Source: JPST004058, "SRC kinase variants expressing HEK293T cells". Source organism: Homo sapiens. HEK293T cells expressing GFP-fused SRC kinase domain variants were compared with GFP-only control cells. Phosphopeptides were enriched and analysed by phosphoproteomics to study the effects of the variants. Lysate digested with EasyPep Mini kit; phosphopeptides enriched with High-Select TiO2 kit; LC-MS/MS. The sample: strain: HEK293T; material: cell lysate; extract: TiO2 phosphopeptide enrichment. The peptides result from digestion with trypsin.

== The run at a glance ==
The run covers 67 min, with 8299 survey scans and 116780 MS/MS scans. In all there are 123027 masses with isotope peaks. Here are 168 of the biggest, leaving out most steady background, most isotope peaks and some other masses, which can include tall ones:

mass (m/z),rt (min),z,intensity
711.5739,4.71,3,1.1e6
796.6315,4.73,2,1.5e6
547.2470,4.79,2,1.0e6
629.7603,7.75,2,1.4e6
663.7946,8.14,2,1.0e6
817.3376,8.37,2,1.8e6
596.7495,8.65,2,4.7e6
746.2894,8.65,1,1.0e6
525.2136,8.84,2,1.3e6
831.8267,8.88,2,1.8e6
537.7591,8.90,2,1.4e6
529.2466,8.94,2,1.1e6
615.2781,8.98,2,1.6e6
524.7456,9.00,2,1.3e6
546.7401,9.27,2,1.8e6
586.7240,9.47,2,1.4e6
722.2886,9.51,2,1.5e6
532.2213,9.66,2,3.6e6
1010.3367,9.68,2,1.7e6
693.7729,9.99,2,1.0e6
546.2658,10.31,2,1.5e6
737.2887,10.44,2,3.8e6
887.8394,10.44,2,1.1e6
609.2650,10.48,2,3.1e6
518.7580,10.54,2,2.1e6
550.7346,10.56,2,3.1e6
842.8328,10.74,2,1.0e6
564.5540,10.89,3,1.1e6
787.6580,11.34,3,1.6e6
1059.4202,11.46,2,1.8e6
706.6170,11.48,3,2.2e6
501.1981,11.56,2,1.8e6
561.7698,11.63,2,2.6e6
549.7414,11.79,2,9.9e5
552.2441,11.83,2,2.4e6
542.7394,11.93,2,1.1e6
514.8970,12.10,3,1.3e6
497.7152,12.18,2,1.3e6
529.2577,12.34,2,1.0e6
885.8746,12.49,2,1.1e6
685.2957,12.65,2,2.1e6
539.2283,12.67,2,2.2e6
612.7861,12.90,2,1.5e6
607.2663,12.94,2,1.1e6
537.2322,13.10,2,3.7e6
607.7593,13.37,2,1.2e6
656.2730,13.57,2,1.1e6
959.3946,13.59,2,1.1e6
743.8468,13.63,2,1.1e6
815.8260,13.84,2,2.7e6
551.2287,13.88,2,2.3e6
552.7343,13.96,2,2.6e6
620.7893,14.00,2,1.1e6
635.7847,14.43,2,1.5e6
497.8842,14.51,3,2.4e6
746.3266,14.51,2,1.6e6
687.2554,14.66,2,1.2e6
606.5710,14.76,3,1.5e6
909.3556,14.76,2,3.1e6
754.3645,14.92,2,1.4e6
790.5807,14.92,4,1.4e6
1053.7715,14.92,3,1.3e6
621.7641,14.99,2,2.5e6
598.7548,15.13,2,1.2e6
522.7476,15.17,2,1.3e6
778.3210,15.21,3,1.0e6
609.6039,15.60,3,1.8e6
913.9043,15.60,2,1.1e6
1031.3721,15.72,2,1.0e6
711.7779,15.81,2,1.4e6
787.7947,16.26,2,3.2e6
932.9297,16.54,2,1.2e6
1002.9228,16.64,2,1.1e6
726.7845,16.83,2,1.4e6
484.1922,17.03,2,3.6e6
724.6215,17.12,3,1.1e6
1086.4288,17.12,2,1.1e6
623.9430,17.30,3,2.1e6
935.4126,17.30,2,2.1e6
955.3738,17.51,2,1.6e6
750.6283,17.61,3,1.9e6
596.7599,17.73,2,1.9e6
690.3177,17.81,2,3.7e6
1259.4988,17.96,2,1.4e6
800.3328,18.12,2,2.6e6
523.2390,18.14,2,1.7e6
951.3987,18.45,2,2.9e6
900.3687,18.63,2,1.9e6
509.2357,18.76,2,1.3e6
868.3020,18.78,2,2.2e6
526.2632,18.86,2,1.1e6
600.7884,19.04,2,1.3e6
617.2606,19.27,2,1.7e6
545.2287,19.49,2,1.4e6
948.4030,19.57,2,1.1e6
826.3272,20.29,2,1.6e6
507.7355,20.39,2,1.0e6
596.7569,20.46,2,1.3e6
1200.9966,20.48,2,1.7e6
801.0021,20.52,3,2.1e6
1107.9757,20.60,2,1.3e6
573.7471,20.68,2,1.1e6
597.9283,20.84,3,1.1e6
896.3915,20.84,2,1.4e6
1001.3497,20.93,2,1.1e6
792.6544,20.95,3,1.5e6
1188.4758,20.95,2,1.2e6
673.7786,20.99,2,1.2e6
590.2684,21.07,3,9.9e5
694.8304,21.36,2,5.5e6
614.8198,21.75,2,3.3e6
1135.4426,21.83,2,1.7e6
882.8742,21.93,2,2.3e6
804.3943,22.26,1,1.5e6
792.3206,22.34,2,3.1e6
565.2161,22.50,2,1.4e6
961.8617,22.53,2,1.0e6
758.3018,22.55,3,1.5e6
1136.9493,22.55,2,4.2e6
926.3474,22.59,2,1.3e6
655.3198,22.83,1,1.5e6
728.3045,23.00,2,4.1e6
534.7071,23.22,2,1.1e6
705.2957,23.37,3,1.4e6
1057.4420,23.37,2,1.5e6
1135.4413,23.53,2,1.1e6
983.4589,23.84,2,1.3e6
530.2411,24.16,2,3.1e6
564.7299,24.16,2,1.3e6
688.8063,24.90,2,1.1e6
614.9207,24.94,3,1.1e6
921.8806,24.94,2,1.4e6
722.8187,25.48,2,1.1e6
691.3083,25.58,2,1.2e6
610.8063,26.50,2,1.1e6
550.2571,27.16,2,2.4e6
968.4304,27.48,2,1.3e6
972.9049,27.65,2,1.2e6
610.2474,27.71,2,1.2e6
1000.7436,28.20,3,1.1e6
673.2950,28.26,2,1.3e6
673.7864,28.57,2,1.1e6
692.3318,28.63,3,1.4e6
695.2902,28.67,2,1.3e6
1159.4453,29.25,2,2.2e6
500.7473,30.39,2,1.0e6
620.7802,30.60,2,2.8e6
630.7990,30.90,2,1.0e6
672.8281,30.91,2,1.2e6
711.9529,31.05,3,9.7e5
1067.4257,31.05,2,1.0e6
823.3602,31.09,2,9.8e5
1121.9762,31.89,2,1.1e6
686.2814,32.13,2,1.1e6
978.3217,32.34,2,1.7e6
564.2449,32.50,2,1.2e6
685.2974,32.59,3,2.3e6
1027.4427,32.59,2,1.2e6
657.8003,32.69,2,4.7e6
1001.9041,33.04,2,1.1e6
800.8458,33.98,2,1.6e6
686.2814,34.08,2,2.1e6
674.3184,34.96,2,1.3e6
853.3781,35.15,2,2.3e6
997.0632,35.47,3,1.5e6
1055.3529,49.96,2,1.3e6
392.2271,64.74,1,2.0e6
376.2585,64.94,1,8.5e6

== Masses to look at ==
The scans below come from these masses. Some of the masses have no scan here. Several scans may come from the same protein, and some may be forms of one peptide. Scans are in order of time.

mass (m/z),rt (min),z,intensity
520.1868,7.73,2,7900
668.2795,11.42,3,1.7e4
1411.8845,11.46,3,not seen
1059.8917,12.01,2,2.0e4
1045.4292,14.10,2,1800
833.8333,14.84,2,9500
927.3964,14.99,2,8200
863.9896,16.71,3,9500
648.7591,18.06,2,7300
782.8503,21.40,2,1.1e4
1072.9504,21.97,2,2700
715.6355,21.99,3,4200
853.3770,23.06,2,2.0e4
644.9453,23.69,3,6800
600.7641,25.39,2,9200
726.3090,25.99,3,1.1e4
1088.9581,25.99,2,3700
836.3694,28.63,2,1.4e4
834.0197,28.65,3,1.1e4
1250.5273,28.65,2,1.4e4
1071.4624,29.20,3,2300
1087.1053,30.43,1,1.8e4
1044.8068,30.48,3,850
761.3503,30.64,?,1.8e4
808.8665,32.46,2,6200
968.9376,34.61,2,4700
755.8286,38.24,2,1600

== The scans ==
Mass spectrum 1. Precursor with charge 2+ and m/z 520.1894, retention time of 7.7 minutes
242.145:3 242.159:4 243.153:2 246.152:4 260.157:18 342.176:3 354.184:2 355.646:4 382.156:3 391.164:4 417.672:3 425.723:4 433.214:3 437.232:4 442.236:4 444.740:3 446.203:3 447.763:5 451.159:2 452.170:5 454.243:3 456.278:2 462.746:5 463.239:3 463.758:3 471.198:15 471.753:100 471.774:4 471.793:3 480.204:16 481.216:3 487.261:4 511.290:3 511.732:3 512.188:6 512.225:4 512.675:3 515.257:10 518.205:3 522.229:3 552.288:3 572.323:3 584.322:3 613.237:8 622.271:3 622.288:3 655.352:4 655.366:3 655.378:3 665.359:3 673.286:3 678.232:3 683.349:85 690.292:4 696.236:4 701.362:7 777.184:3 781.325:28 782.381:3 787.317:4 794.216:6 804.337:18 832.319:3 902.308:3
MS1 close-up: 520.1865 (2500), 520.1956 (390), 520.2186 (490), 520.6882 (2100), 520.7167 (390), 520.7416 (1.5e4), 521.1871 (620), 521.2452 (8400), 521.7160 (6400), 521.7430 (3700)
Call: HNS[Phospho]MEDAR - 90%
Protein: Intraflagellar transport protein 140 homolog (IFT140, Q96RY7)
Peak labels:
- y2, 246.15
- y7, 902.31
- b6, 794.22
- y6-H3PO4, 690.29
- y7-H3PO4, 804.34
- b4-H3PO4, 452.17
- b6-H3PO4, 696.24
- b6-NH3, 777.18
- parent-H3PO4++, 471.20

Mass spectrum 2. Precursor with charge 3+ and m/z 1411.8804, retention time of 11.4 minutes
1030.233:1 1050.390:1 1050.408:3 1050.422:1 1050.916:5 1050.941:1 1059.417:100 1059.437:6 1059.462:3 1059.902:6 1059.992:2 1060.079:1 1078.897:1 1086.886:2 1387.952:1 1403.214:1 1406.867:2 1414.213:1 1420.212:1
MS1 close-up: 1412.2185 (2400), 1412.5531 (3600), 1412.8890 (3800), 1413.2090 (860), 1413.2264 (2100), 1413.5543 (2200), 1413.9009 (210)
Call: unidentified

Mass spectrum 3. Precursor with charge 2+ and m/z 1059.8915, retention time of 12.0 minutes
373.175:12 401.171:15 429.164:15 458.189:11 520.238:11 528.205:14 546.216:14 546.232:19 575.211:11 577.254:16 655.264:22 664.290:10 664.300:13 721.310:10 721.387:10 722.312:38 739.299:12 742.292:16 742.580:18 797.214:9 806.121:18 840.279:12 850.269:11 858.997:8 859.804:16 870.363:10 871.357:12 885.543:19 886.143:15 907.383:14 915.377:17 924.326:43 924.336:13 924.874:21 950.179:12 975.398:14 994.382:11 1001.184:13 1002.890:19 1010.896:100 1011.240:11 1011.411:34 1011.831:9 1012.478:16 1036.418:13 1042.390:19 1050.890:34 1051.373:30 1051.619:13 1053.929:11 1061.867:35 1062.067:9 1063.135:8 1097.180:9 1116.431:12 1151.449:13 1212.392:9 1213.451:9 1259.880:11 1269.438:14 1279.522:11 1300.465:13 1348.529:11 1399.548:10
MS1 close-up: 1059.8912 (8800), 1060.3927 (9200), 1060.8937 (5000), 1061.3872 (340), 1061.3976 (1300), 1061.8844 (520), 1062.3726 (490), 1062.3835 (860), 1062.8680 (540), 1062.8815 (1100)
Call: GDVEGSQS[Phospho]QDEGEGSGESER - 80% or GDVEGS[Phospho]QSQDEGEGSGESER - 20%
The fragments leave the site open.
Protein: Structural maintenance of chromosomes protein 3 (SMC3, Q9UQE7)
Peak labels for the leading candidate:
- y4, 520.24
- y5, 577.25
- y6, 664.29
- y7, 721.31
- y9, 907.38
- y10, 1036.42
- y11, 1151.45
- y12, 1279.52
- y16++, 859.80
- y17++, 924.34
- b4, 401.17
- b5, 458.19
- b8, 840.28
- b11, 1212.39
- b12, 1269.44
- y13-H3PO4, 1348.53
- y18-H3PO4++, 924.87
- b7-H2O, 655.26
- b8-H3PO4, 742.29
- b9-H3PO4, 870.36
- a4, 373.18
- parent-H3PO4++, 1010.90
- parent-H2O++, 1050.89
- parent-NH3++, 1051.37

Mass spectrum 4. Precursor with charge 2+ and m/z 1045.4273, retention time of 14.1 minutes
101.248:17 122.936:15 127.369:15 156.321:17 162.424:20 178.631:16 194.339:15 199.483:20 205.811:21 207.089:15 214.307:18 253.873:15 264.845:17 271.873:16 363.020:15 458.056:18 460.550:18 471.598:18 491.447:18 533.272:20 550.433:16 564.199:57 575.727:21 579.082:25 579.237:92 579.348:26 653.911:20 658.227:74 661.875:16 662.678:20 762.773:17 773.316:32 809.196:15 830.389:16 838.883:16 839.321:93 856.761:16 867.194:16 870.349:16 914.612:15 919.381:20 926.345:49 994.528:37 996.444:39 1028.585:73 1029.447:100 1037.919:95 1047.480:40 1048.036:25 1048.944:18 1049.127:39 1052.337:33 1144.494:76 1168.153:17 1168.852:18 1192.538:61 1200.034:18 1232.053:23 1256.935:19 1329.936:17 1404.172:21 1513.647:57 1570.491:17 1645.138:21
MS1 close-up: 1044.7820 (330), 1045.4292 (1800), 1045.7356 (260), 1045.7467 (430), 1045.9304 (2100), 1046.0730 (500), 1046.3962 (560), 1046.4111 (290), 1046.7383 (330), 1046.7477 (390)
Call: RS[Phospho]PSAPAATSSASSSTSSY[Phospho]K - 30% or RSPS[Phospho]APAATSSASSSTSSY[Phospho]K - 30%
The fragments leave the site open.
Protein: Leucine-rich repeat-containing protein 41 (LRRC41, Q15345), if the peptide is right
Peak labels for the leading candidate:
- y4, 564.20
- y7, 839.32
- y8, 926.35
- b5, 579.24
- parent-H3PO4++, 996.44

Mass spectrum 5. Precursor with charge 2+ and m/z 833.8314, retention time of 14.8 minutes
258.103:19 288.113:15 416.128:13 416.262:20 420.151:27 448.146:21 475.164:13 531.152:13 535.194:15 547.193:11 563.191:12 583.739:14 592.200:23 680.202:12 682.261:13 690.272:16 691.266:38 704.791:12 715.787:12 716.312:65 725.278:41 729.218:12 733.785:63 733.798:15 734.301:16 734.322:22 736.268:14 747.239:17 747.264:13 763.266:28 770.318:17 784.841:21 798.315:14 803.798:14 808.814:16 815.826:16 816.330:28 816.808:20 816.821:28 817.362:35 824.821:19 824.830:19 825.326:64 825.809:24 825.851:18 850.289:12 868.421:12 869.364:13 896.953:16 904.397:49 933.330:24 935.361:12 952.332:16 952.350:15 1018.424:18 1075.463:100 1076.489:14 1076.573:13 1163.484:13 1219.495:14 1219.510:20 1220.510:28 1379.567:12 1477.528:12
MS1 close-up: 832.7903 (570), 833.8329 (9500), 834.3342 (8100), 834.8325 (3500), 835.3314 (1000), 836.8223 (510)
Call: AESC[Carbamidomethyl]GSGNSTGY[Phospho]QIR - 99%
Protein: ATP-dependent DNA/RNA helicase DHX36 (DHX36, Q9H2U1)
Peak labels:
- y3, 416.26
- y5, 716.31
- y6, 817.36
- y7, 904.40
- y8, 1018.42
- y9, 1075.46
- y11, 1219.51
- y12, 1379.57
- y12++, 690.27
- y13++, 733.79
- y14++, 798.32
- b4, 448.15
- b6, 592.20
- b8, 763.27
- b9, 850.29
- y13-NH3++, 725.28
- b10-H2O, 933.33
- parent-H3PO4++, 784.84
- parent-H2O++, 824.82
- parent-NH3++, 825.33
- y11 13C, 1220.51

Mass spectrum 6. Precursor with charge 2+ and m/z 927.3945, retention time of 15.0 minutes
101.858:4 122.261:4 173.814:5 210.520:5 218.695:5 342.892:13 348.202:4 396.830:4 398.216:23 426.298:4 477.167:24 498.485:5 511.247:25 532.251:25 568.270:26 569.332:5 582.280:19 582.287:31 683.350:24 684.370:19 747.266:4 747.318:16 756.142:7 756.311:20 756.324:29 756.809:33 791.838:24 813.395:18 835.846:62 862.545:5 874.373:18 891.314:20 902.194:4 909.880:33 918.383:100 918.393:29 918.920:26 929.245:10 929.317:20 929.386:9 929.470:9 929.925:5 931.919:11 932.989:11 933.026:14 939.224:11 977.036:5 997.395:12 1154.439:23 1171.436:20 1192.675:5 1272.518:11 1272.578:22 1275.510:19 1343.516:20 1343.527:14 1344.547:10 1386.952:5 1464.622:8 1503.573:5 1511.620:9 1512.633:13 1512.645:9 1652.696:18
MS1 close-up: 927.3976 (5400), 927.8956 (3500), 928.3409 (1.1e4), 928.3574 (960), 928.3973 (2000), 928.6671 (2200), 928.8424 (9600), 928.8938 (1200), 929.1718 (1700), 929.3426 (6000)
Call: SPSAPAATSSASSSTSSY[Phospho]K - 90%
Protein: Leucine-rich repeat-containing protein 41 (LRRC41, Q15345)
Peak labels:
- y3, 477.17
- y9, 997.40
- y11, 1171.44
- y12, 1272.52
- y13, 1343.53
- y15, 1511.62
- y15++, 756.31
- y16++, 791.84
- b6, 511.25
- b7, 582.29
- b17, 1464.62
- y11-NH3, 1154.44
- y15-H2O++, 747.32
- y17-NH3, 1652.70
- b15-H2O, 1272.58
- parent-H2O++, 918.39
- y15++ 13C, 756.81
- y15 13C, 1512.63

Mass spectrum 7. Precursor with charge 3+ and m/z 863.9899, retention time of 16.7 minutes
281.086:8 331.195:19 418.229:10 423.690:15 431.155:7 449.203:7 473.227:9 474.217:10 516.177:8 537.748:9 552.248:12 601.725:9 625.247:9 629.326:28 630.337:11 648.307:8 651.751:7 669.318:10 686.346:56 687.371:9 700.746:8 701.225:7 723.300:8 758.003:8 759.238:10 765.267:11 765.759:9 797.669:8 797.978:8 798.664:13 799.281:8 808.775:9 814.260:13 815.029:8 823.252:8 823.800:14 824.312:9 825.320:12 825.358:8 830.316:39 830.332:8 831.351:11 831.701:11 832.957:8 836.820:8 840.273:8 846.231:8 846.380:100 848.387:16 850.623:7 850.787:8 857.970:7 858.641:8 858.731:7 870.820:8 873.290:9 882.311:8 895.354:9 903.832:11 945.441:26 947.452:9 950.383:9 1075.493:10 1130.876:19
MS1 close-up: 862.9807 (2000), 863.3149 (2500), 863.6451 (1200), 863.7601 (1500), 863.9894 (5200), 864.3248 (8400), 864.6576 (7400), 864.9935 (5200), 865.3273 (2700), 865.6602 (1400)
Call: HT[Phospho]PNTS[Phospho]DNEGSDTEVC[Carbamidomethyl]GPNSPSK - 20% or HT[Phospho]PNTSDNEGS[Phospho]DTEVC[Carbamidomethyl]GPNSPSK - 15% or HTPNTS[Phospho]DNEGS[Phospho]DTEVC[Carbamidomethyl]GPNSPSK - 15% or HT[Phospho]PNT[Phospho]SDNEGSDTEVC[Carbamidomethyl]GPNSPSK - 10%
The fragments leave the site open.
Protein: PDZ domain-containing protein 8 (PDZD8, Q8NEN9), if the peptide is right
Peak labels for the leading candidate:
- y3, 331.20
- y4, 418.23
- y6, 629.33
- y7, 686.35
- y8, 846.38
- y8++, 423.69
- y9, 945.44
- y9++, 473.23
- y10++, 537.75
- b14++, 823.25
- y7-NH3, 669.32
- b14-H2O++, 814.26
- b15-H3PO4++, 823.80
- b16-H3PO4++, 903.83
- parent-H2O+++, 857.97

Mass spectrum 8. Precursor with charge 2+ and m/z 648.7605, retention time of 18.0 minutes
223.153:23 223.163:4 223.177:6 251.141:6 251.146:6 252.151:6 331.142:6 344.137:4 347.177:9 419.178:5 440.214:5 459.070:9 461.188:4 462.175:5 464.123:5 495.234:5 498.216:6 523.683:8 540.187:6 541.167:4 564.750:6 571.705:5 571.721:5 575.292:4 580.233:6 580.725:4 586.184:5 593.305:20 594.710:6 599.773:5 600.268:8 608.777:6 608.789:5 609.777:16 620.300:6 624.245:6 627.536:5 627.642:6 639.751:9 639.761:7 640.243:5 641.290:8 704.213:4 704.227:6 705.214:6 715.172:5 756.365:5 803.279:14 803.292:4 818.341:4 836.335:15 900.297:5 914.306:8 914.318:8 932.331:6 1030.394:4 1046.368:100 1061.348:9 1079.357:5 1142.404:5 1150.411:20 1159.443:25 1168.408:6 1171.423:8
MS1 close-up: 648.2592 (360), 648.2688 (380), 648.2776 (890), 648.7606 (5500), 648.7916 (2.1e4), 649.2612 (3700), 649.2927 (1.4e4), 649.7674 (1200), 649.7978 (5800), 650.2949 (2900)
Call: HINEVY[Phospho]Y[Phospho]AK - 99%
Protein: Dual specificity tyrosine-phosphorylation-regulated kinase 1A (DYRK1A, Q13627) (or a close relative)
Peak labels:
- y3, 461.19
- y4, 704.21
- y5, 803.28
- y6, 932.33
- y7, 1046.37
- y7++, 523.68
- y8, 1159.44
- y8++, 580.23
- b2, 251.15
- b5, 593.31
- b6, 836.34
- b7, 1079.36
- b7++, 540.19
- b8, 1150.41
- y6-H2O, 914.31
- y8-NH3, 1142.40
- y8-NH3++, 571.72
- b3-H2O, 347.18
- b5-H2O, 575.29
- b7-H2O, 1061.35
- a2, 223.15
- parent-H3PO4++, 599.77
- parent-H2O++, 639.75
- parent-NH3++, 640.24

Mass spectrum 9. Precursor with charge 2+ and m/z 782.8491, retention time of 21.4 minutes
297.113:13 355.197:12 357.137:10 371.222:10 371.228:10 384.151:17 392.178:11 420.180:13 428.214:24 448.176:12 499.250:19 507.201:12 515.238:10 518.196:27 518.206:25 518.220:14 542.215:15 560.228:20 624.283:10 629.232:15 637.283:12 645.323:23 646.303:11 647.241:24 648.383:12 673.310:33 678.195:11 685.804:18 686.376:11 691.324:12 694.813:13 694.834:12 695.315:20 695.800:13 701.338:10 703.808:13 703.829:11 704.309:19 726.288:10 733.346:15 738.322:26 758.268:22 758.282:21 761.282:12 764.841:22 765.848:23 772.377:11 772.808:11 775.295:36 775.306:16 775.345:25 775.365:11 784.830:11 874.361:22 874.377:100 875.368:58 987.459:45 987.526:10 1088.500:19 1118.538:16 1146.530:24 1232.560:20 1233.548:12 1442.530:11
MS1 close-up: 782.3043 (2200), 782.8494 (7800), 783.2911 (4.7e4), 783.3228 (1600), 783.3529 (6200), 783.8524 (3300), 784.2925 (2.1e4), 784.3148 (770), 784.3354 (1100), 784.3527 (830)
Call: ASSSSGTIVQEAY[Phospho]GK - 99%
Protein: Nesprin-2 (SYNE2, Q8WXH0)
Peak labels:
- y4, 518.21
- y5, 647.24
- y6, 775.31
- y7, 874.38
- y8, 987.46
- y9, 1088.50
- y11, 1232.56
- y13++, 703.81
- b5, 420.18
- b8, 691.32
- b12, 1118.54
- y5-H2O, 629.23
- y6-NH3, 758.28
- y13-H2O++, 694.81
- y14-H2O++, 738.32
- b7-H2O, 560.23
- b8-H2O, 673.31
- b9-H2O, 772.38
- a5, 392.18
- int GTIV, 371.23
- int VQEA, 428.21
- y13-H2O++ 13C, 695.32
- y13++ 13C, 704.31

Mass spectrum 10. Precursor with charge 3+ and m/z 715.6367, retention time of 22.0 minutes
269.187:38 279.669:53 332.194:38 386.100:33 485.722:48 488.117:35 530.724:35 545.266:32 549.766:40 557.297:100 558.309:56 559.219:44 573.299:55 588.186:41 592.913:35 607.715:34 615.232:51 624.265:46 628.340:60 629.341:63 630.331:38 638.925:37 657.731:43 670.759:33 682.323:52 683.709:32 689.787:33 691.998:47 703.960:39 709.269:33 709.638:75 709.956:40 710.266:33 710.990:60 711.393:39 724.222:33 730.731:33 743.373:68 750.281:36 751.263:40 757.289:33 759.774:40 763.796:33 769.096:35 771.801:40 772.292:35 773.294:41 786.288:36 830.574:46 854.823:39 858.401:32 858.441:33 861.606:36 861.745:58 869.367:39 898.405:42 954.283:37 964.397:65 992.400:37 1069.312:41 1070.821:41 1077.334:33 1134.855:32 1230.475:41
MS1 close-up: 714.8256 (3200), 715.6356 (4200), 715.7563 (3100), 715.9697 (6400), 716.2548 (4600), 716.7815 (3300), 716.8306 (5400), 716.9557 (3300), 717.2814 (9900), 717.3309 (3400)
Call: KWSNIY[Phospho]EDNGDDAPQNAK - 90%
Protein: UPF0690 protein C1orf52 (C1orf52, Q8N6N3)
Peak labels:
- y3, 332.19
- y5, 557.30
- y6, 628.34
- y7, 743.37
- y8, 858.40
- b5, 629.34
- b9, 1230.48
- b16++, 964.40
- y9-NH3, 898.41
- b12-H2O++, 750.28
- b13-NH3++, 786.29
- parent-H2O+++, 709.64
- parent-NH3+++, 709.96

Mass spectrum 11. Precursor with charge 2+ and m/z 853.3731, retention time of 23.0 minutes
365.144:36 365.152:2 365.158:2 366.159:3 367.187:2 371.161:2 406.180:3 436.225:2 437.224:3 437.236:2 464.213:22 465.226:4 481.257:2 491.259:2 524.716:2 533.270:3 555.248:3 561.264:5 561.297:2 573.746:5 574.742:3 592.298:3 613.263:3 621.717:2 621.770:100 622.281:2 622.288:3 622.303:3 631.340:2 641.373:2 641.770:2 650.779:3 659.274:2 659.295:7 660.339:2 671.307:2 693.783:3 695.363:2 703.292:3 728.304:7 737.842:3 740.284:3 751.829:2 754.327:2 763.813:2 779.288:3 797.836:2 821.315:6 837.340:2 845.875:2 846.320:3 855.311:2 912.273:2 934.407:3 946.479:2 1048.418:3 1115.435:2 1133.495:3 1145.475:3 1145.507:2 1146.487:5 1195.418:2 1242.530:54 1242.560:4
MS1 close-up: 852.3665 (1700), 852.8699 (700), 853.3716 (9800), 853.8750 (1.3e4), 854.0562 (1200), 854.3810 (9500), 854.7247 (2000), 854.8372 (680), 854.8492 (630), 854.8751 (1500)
Call: SNYVPPPETY[Phospho]TTEK - 80%
Protein: UPF0690 protein C1orf52 (C1orf52, Q8N6N3), if the peptide is right
Peak labels:
- y8, 1048.42
- y8++, 524.72
- y9, 1145.48
- y10, 1242.53
- y10++, 621.77
- y11++, 671.31
- b3, 365.14
- b4, 464.21
- b5, 561.26
- y10-NH3++, 613.26
- a5, 533.27

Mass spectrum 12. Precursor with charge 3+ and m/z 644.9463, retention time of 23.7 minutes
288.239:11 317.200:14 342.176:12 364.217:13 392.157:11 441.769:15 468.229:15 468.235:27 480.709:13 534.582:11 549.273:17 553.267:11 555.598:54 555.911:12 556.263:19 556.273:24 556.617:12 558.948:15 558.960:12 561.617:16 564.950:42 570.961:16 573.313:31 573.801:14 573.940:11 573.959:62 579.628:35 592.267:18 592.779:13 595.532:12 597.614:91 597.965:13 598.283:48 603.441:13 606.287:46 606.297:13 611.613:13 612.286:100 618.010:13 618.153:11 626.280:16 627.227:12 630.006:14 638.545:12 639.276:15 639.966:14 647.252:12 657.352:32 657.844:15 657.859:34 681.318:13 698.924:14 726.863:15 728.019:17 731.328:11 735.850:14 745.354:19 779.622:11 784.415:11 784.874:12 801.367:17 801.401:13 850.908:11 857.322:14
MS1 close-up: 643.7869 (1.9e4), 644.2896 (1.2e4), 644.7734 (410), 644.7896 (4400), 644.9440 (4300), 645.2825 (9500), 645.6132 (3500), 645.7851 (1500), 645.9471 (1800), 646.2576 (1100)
Call: TS[Phospho]PSS[Phospho]PAPLPHQEATPR - 30% or TS[Phospho]PS[Phospho]SPAPLPHQEATPR - 10% or TSPS[Phospho]S[Phospho]PAPLPHQEATPR - 10% or T[Phospho]SPSS[Phospho]PAPLPHQEATPR - 5%
The fragments leave the site open.
Protein: Anion exchange protein 2 (SLC4A2, P04920), if the peptide is right
Peak labels for the leading candidate:
- y8++, 468.24
- y10++, 573.31
- y12++, 657.35
- y15+++, 555.60
- y5-NH3, 556.27
- y6-H2O++, 342.18
- parent-H3PO4+++, 612.29
- parent-NH3+++, 639.28
- y12++ 13C, 657.86

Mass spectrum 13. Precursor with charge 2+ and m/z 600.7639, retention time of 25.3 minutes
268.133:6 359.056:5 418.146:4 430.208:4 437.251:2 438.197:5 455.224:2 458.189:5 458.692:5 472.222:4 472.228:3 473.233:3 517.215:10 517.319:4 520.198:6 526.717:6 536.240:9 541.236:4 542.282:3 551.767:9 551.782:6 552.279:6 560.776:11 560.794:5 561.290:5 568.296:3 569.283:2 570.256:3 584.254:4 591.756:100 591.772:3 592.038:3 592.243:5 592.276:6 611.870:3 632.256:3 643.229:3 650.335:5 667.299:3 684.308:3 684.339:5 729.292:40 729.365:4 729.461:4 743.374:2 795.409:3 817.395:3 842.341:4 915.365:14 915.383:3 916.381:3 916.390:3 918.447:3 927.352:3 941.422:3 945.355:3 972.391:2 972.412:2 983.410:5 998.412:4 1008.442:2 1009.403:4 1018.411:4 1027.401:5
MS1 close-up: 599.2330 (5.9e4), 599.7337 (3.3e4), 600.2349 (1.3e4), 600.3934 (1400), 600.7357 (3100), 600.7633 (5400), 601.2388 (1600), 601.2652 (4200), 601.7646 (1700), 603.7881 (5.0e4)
Call: ERWPDY[Phospho]VR - 99%
Protein: ATP-dependent DNA/RNA helicase DHX36 (DHX36, Q9H2U1)
Peak labels:
- y3, 517.22
- y5, 729.29
- y6, 915.38
- y6++, 458.19
- y7++, 536.24
- b3, 472.23
- b4, 569.28
- b5, 684.31
- b6, 927.35
- parent-H3PO4++, 551.78
- parent-H2O++, 591.76
- parent-NH3++, 592.24
- parent-H3PO4++ 13C, 552.28
- y6 13C, 916.39

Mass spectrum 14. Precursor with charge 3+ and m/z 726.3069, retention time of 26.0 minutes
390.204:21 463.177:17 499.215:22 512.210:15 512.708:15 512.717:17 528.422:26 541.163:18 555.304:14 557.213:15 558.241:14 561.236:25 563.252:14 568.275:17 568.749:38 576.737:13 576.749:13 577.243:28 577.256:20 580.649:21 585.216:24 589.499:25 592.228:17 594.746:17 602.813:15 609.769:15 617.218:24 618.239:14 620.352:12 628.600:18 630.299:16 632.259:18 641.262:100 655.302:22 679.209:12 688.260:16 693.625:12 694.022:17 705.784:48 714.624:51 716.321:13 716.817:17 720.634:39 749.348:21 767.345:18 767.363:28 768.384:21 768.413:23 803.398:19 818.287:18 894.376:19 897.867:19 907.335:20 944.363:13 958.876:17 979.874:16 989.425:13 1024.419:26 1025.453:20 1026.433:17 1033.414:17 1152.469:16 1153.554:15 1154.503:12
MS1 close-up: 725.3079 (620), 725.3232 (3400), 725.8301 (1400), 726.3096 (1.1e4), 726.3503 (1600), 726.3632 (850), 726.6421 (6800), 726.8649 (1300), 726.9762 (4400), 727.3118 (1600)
Call: LSETHGY[Phospho]GVQEEFTEENK - 99%
Protein: Nesprin-2 (SYNE2, Q8WXH0)
Peak labels:
- y3, 390.20
- y6, 767.36
- y8, 1025.45
- y9++, 577.26
- y11++, 655.30
- b5, 568.28
- b8++, 463.18
- b9, 1024.42
- b9++, 512.71
- b10, 1152.47
- b10++, 576.74
- b11++, 641.26
- b12++, 705.78
- b15++, 894.38
- b16++, 958.88
- y6-H2O, 749.35
- y9-NH3++, 568.75
- b8-H2O, 907.34
- b11-H2O++, 632.26
- parent-NH3+++, 720.63

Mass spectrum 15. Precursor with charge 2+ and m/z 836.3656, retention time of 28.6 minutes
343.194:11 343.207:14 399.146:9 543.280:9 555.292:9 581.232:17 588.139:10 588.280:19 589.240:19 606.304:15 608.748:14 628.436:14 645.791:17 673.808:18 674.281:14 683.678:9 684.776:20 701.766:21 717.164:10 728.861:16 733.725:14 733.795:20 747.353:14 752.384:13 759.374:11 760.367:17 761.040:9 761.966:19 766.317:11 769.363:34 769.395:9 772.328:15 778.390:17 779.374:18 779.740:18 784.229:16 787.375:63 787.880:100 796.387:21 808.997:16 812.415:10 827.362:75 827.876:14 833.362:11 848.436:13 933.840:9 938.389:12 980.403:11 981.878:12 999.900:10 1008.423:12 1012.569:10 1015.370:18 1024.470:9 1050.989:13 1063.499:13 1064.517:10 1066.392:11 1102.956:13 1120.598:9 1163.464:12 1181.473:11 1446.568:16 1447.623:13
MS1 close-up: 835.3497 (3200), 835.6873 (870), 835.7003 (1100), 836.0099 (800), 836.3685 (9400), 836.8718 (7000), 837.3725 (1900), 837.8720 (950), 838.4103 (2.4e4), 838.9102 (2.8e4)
Call: KPS[Phospho]SETDIENWASK - 45% or KPSS[Phospho]ETDIENWASK - 40%
The fragments leave the site open.
Protein: Rho GTPase-activating protein 39 (ARHGAP39, Q9C0H5)
Peak labels for the leading candidate:
- y9, 1063.50
- y12, 1446.57
- y13++, 772.33
- b8, 938.39
- b10, 1181.47
- y5-NH3, 588.28
- b10-H2O, 1163.46
- parent-H3PO4++, 787.38
- parent-H2O++, 827.36
- parent-H3PO4++ 13C, 787.88

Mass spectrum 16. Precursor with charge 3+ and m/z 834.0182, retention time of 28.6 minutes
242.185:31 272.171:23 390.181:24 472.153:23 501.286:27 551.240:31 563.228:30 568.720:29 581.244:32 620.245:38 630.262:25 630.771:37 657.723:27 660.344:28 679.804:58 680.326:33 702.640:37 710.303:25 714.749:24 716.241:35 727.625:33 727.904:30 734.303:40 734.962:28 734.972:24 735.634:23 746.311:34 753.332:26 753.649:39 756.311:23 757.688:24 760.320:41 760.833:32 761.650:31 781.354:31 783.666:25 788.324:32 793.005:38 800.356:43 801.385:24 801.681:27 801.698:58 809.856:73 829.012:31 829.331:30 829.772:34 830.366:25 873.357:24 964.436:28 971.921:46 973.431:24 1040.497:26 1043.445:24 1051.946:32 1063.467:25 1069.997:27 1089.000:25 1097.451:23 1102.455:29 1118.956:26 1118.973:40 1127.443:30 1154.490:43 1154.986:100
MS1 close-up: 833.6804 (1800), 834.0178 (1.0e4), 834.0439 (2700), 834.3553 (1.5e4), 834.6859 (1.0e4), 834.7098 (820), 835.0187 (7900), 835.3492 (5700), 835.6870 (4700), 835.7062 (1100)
Call: QGADREESPMTGVC[Carbamidomethyl]VQQS[Phospho]PVASS - 85%
Protein: Dual specificity tyrosine-phosphorylation-regulated kinase 1A (DYRK1A, Q13627)
Peak labels:
- b8, 873.36
- b10++, 551.24
- b12++, 630.26
- b13++, 679.80
- b20++, 1118.97
- b21++, 1154.49
- b15-H2O++, 800.36
- b18-H3PO4++, 971.92
- b20-H3PO4++, 1070.00
- b21++ 13C, 1154.99

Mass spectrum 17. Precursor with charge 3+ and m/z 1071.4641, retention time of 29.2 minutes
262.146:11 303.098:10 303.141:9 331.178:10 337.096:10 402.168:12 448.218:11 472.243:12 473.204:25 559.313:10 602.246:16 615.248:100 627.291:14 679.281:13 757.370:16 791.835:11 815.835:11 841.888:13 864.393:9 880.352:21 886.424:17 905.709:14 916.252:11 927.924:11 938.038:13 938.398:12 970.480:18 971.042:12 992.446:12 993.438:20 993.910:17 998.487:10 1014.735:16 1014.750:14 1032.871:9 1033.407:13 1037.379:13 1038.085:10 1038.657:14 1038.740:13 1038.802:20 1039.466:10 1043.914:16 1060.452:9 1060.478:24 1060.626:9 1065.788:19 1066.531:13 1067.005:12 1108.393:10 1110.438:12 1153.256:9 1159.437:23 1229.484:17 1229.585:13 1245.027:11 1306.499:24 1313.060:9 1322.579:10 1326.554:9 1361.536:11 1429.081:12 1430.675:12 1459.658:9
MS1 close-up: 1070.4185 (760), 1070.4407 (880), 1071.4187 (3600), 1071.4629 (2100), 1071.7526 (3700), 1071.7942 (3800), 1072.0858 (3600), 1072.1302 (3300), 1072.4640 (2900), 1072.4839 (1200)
Call: ASVVDPSTESSPAPQEGSEQPAS[Phospho]PAS[Phospho]PLSSR - 75% or ASVVDPSTESSPAPQEGSEQPASPAS[Phospho]PLS[Phospho]SR - 5%
The fragments leave the site open.
Protein: TBC1 domain family member 9B (TBC1D9B, Q66K14), if the peptide is right
Peak labels for the leading candidate:
- y2, 262.15
- y5, 559.31
- y11, 1229.48
- y11++, 615.25
- y12++, 679.28
- y15++, 815.84
- y16++, 880.35
- b5, 472.24
- b8, 757.37
- b9, 886.42
- b11, 1060.48
- y3-H2O, 331.18
- parent-H3PO4+++, 1038.80
- parent-NH3+++, 1065.79

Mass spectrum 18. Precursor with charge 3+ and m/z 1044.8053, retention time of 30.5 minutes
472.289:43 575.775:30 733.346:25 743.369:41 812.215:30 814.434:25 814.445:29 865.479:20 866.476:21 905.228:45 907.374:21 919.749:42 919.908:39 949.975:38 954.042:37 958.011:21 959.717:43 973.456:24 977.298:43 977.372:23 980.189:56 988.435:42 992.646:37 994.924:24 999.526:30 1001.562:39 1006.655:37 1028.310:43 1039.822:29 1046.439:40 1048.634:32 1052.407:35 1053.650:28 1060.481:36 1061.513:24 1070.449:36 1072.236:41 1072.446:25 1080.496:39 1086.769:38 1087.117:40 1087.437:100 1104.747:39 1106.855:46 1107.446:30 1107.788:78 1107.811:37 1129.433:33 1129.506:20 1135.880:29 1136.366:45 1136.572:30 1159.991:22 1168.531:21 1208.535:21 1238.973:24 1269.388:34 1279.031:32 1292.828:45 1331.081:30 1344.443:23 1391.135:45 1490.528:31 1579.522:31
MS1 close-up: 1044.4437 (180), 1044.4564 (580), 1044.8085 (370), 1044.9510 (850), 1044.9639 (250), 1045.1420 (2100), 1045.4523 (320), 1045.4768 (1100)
Call: ASVVDPSTESSPAPQEGSEQPAS[Phospho]PASPLSSR - 50% or ASVVDPSTESSPAPQEGS[Phospho]EQPASPASPLSSR - 5%
The fragments leave the site open.
Protein: TBC1 domain family member 9B (TBC1D9B, Q66K14), if the peptide is right
Peak labels for the leading candidate:
- y8, 814.45
- y19++, 988.44
- y21++, 1080.50
- y26++, 1331.08
- b10, 973.46
- b11, 1060.48

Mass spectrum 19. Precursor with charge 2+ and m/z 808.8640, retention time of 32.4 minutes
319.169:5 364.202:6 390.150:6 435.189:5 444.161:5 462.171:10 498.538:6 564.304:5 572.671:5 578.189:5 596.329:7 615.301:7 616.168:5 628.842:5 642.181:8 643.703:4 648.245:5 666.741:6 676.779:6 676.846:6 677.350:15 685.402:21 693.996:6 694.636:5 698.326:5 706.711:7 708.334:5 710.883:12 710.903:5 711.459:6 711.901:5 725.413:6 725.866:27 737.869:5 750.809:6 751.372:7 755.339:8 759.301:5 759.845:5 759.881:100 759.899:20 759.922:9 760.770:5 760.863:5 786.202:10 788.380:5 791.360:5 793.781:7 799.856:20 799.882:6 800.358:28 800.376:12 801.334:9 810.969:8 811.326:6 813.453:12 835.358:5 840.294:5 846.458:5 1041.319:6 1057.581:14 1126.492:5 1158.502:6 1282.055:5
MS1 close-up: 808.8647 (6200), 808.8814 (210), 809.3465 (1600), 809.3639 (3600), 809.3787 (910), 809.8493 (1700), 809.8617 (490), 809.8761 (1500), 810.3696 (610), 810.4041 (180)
Call: S[Phospho]PKS[Phospho]PFQPGVLGSR - 90%
Protein: Uncharacterized protein KIAA1671 (KIAA1671, Q9BY89)
Peak labels:
- y3, 319.17
- y7, 685.40
- y8, 813.45
- y10, 1057.58
- y12++, 676.85
- b4-H3PO4, 462.17
- parent-H3PO4++, 759.88
- parent-H2O++, 799.86
- parent-NH3++, 800.36

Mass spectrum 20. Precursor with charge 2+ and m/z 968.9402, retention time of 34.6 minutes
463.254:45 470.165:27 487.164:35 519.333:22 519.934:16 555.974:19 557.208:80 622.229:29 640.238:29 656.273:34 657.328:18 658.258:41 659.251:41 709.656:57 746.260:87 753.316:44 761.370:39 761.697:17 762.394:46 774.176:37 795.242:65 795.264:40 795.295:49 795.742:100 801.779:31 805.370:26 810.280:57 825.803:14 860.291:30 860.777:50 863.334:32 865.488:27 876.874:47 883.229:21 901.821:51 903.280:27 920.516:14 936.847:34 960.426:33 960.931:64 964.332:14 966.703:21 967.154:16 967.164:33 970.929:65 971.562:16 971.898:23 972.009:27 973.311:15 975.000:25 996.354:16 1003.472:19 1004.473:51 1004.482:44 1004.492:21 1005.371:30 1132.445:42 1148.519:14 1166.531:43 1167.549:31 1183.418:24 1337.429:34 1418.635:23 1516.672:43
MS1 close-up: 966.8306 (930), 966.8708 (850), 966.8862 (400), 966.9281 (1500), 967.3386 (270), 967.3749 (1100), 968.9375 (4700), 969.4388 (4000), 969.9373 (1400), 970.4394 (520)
Call: ALEY[Phospho]TIYNQELNETR - 99%
Protein: Structural maintenance of chromosomes protein 3 (SMC3, Q9UQE7)
Peak labels:
- y6, 761.37
- y8, 1003.47
- y9, 1166.53
- y13++, 876.87
- b4, 557.21
- b5, 658.26
- b11, 1418.64
- y9-H2O, 1148.52
- b5-H2O, 640.24
- b6-H2O, 753.32
- parent-NH3++, 960.43
- parent-NH3++ 13C, 960.93

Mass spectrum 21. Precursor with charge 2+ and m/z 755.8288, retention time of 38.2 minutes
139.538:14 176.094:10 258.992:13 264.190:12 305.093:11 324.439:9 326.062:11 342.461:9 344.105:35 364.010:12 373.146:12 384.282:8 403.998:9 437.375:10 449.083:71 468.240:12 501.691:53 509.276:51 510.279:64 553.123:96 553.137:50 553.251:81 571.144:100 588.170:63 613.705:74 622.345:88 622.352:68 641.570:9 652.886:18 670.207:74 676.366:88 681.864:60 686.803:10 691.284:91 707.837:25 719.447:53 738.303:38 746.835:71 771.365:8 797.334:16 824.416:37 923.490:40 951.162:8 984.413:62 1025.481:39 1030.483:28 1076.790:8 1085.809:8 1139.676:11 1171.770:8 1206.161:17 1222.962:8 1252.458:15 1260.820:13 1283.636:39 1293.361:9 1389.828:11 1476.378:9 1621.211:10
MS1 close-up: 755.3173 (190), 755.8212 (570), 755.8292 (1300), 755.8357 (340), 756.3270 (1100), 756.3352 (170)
Call: QY[Phospho]ESVSDLFNTK - 90%
Protein: Nesprin-2 (SYNE2, Q8WXH0)
Peak labels:
- y4, 509.28
- y5, 622.35
- y7, 824.42
- y8, 923.49
- b4, 588.17
- b4-NH3, 571.14
- b5-NH3, 670.21
- a2, 344.11
- parent-H2O++, 746.84

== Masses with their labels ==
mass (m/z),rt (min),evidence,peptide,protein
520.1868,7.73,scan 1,HNS[Phospho]MEDAR,IFT140
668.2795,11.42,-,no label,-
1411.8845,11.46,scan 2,no label,-
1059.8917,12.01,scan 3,GDVEGSQS[Phospho]QDEGEGSGESER (site uncertain),SMC3
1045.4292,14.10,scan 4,RS[Phospho]PSAPAATSSASSSTSSY[Phospho]K (only a guess),"LRRC41, if the peptide is right"
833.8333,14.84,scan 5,AESC[Carbamidomethyl]GSGNSTGY[Phospho]QIR,DHX36
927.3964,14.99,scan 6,SPSAPAATSSASSSTSSY[Phospho]K,LRRC41
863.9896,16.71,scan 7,HT[Phospho]PNTS[Phospho]DNEGSDTEVC[Carbamidomethyl]GPNSPSK (only a guess),"PDZD8, if the peptide is right"
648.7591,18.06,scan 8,HINEVY[Phospho]Y[Phospho]AK,DYRK1A (or a close relative)
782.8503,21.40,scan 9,ASSSSGTIVQEAY[Phospho]GK,SYNE2
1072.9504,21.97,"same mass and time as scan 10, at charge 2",KWSNIY[Phospho]EDNGDDAPQNAK,C1orf52
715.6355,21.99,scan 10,KWSNIY[Phospho]EDNGDDAPQNAK,C1orf52
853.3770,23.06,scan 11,SNYVPPPETY[Phospho]TTEK (uncertain),"C1orf52, if the peptide is right"
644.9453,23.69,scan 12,TS[Phospho]PSS[Phospho]PAPLPHQEATPR (only a guess),"SLC4A2, if the peptide is right"
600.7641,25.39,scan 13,ERWPDY[Phospho]VR,DHX36
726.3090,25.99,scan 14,LSETHGY[Phospho]GVQEEFTEENK,SYNE2
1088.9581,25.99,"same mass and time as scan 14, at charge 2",LSETHGY[Phospho]GVQEEFTEENK,SYNE2
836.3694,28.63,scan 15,KPS[Phospho]SETDIENWASK (site uncertain),ARHGAP39
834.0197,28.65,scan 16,QGADREESPMTGVC[Carbamidomethyl]VQQS[Phospho]PVASS,DYRK1A
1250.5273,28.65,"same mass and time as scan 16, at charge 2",QGADREESPMTGVC[Carbamidomethyl]VQQS[Phospho]PVASS,DYRK1A
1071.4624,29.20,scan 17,ASVVDPSTESSPAPQEGSEQPAS[Phospho]PAS[Phospho]PLSSR (uncertain),"TBC1D9B, if the peptide is right"
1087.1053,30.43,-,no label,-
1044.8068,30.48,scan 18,ASVVDPSTESSPAPQEGSEQPAS[Phospho]PASPLSSR (uncertain),"TBC1D9B, if the peptide is right"
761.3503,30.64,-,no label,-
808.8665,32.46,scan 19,S[Phospho]PKS[Phospho]PFQPGVLGSR,KIAA1671
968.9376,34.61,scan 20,ALEY[Phospho]TIYNQELNETR,SMC3
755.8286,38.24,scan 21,QY[Phospho]ESVSDLFNTK,SYNE2

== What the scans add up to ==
- Scans 3 and 20: 2 peptides of Structural maintenance of chromosomes protein 3 (SMC3, Q9UQE7). These scans cover residues 222-236 and 1060-1079 of its 1217 residues.
- Scans 5 and 13: 2 peptides of ATP-dependent DNA/RNA helicase DHX36 (DHX36, Q9H2U1). These scans cover residues 281-295 and 441-448 of its 1008 residues.
- Scans 8 and 16: 2 peptides of Dual specificity tyrosine-phosphorylation-regulated kinase 1A (DYRK1A, Q13627). These scans cover residues 106-114 and 741-763 of its 763 residues. 1 of the peptides could also come from a close relative.
- Scans 9, 14 and 21: 3 peptides of Nesprin-2 (SYNE2, Q8WXH0). These scans cover residues 1410-1427, 1817-1828 and 4155-4169 of its 6885 residues.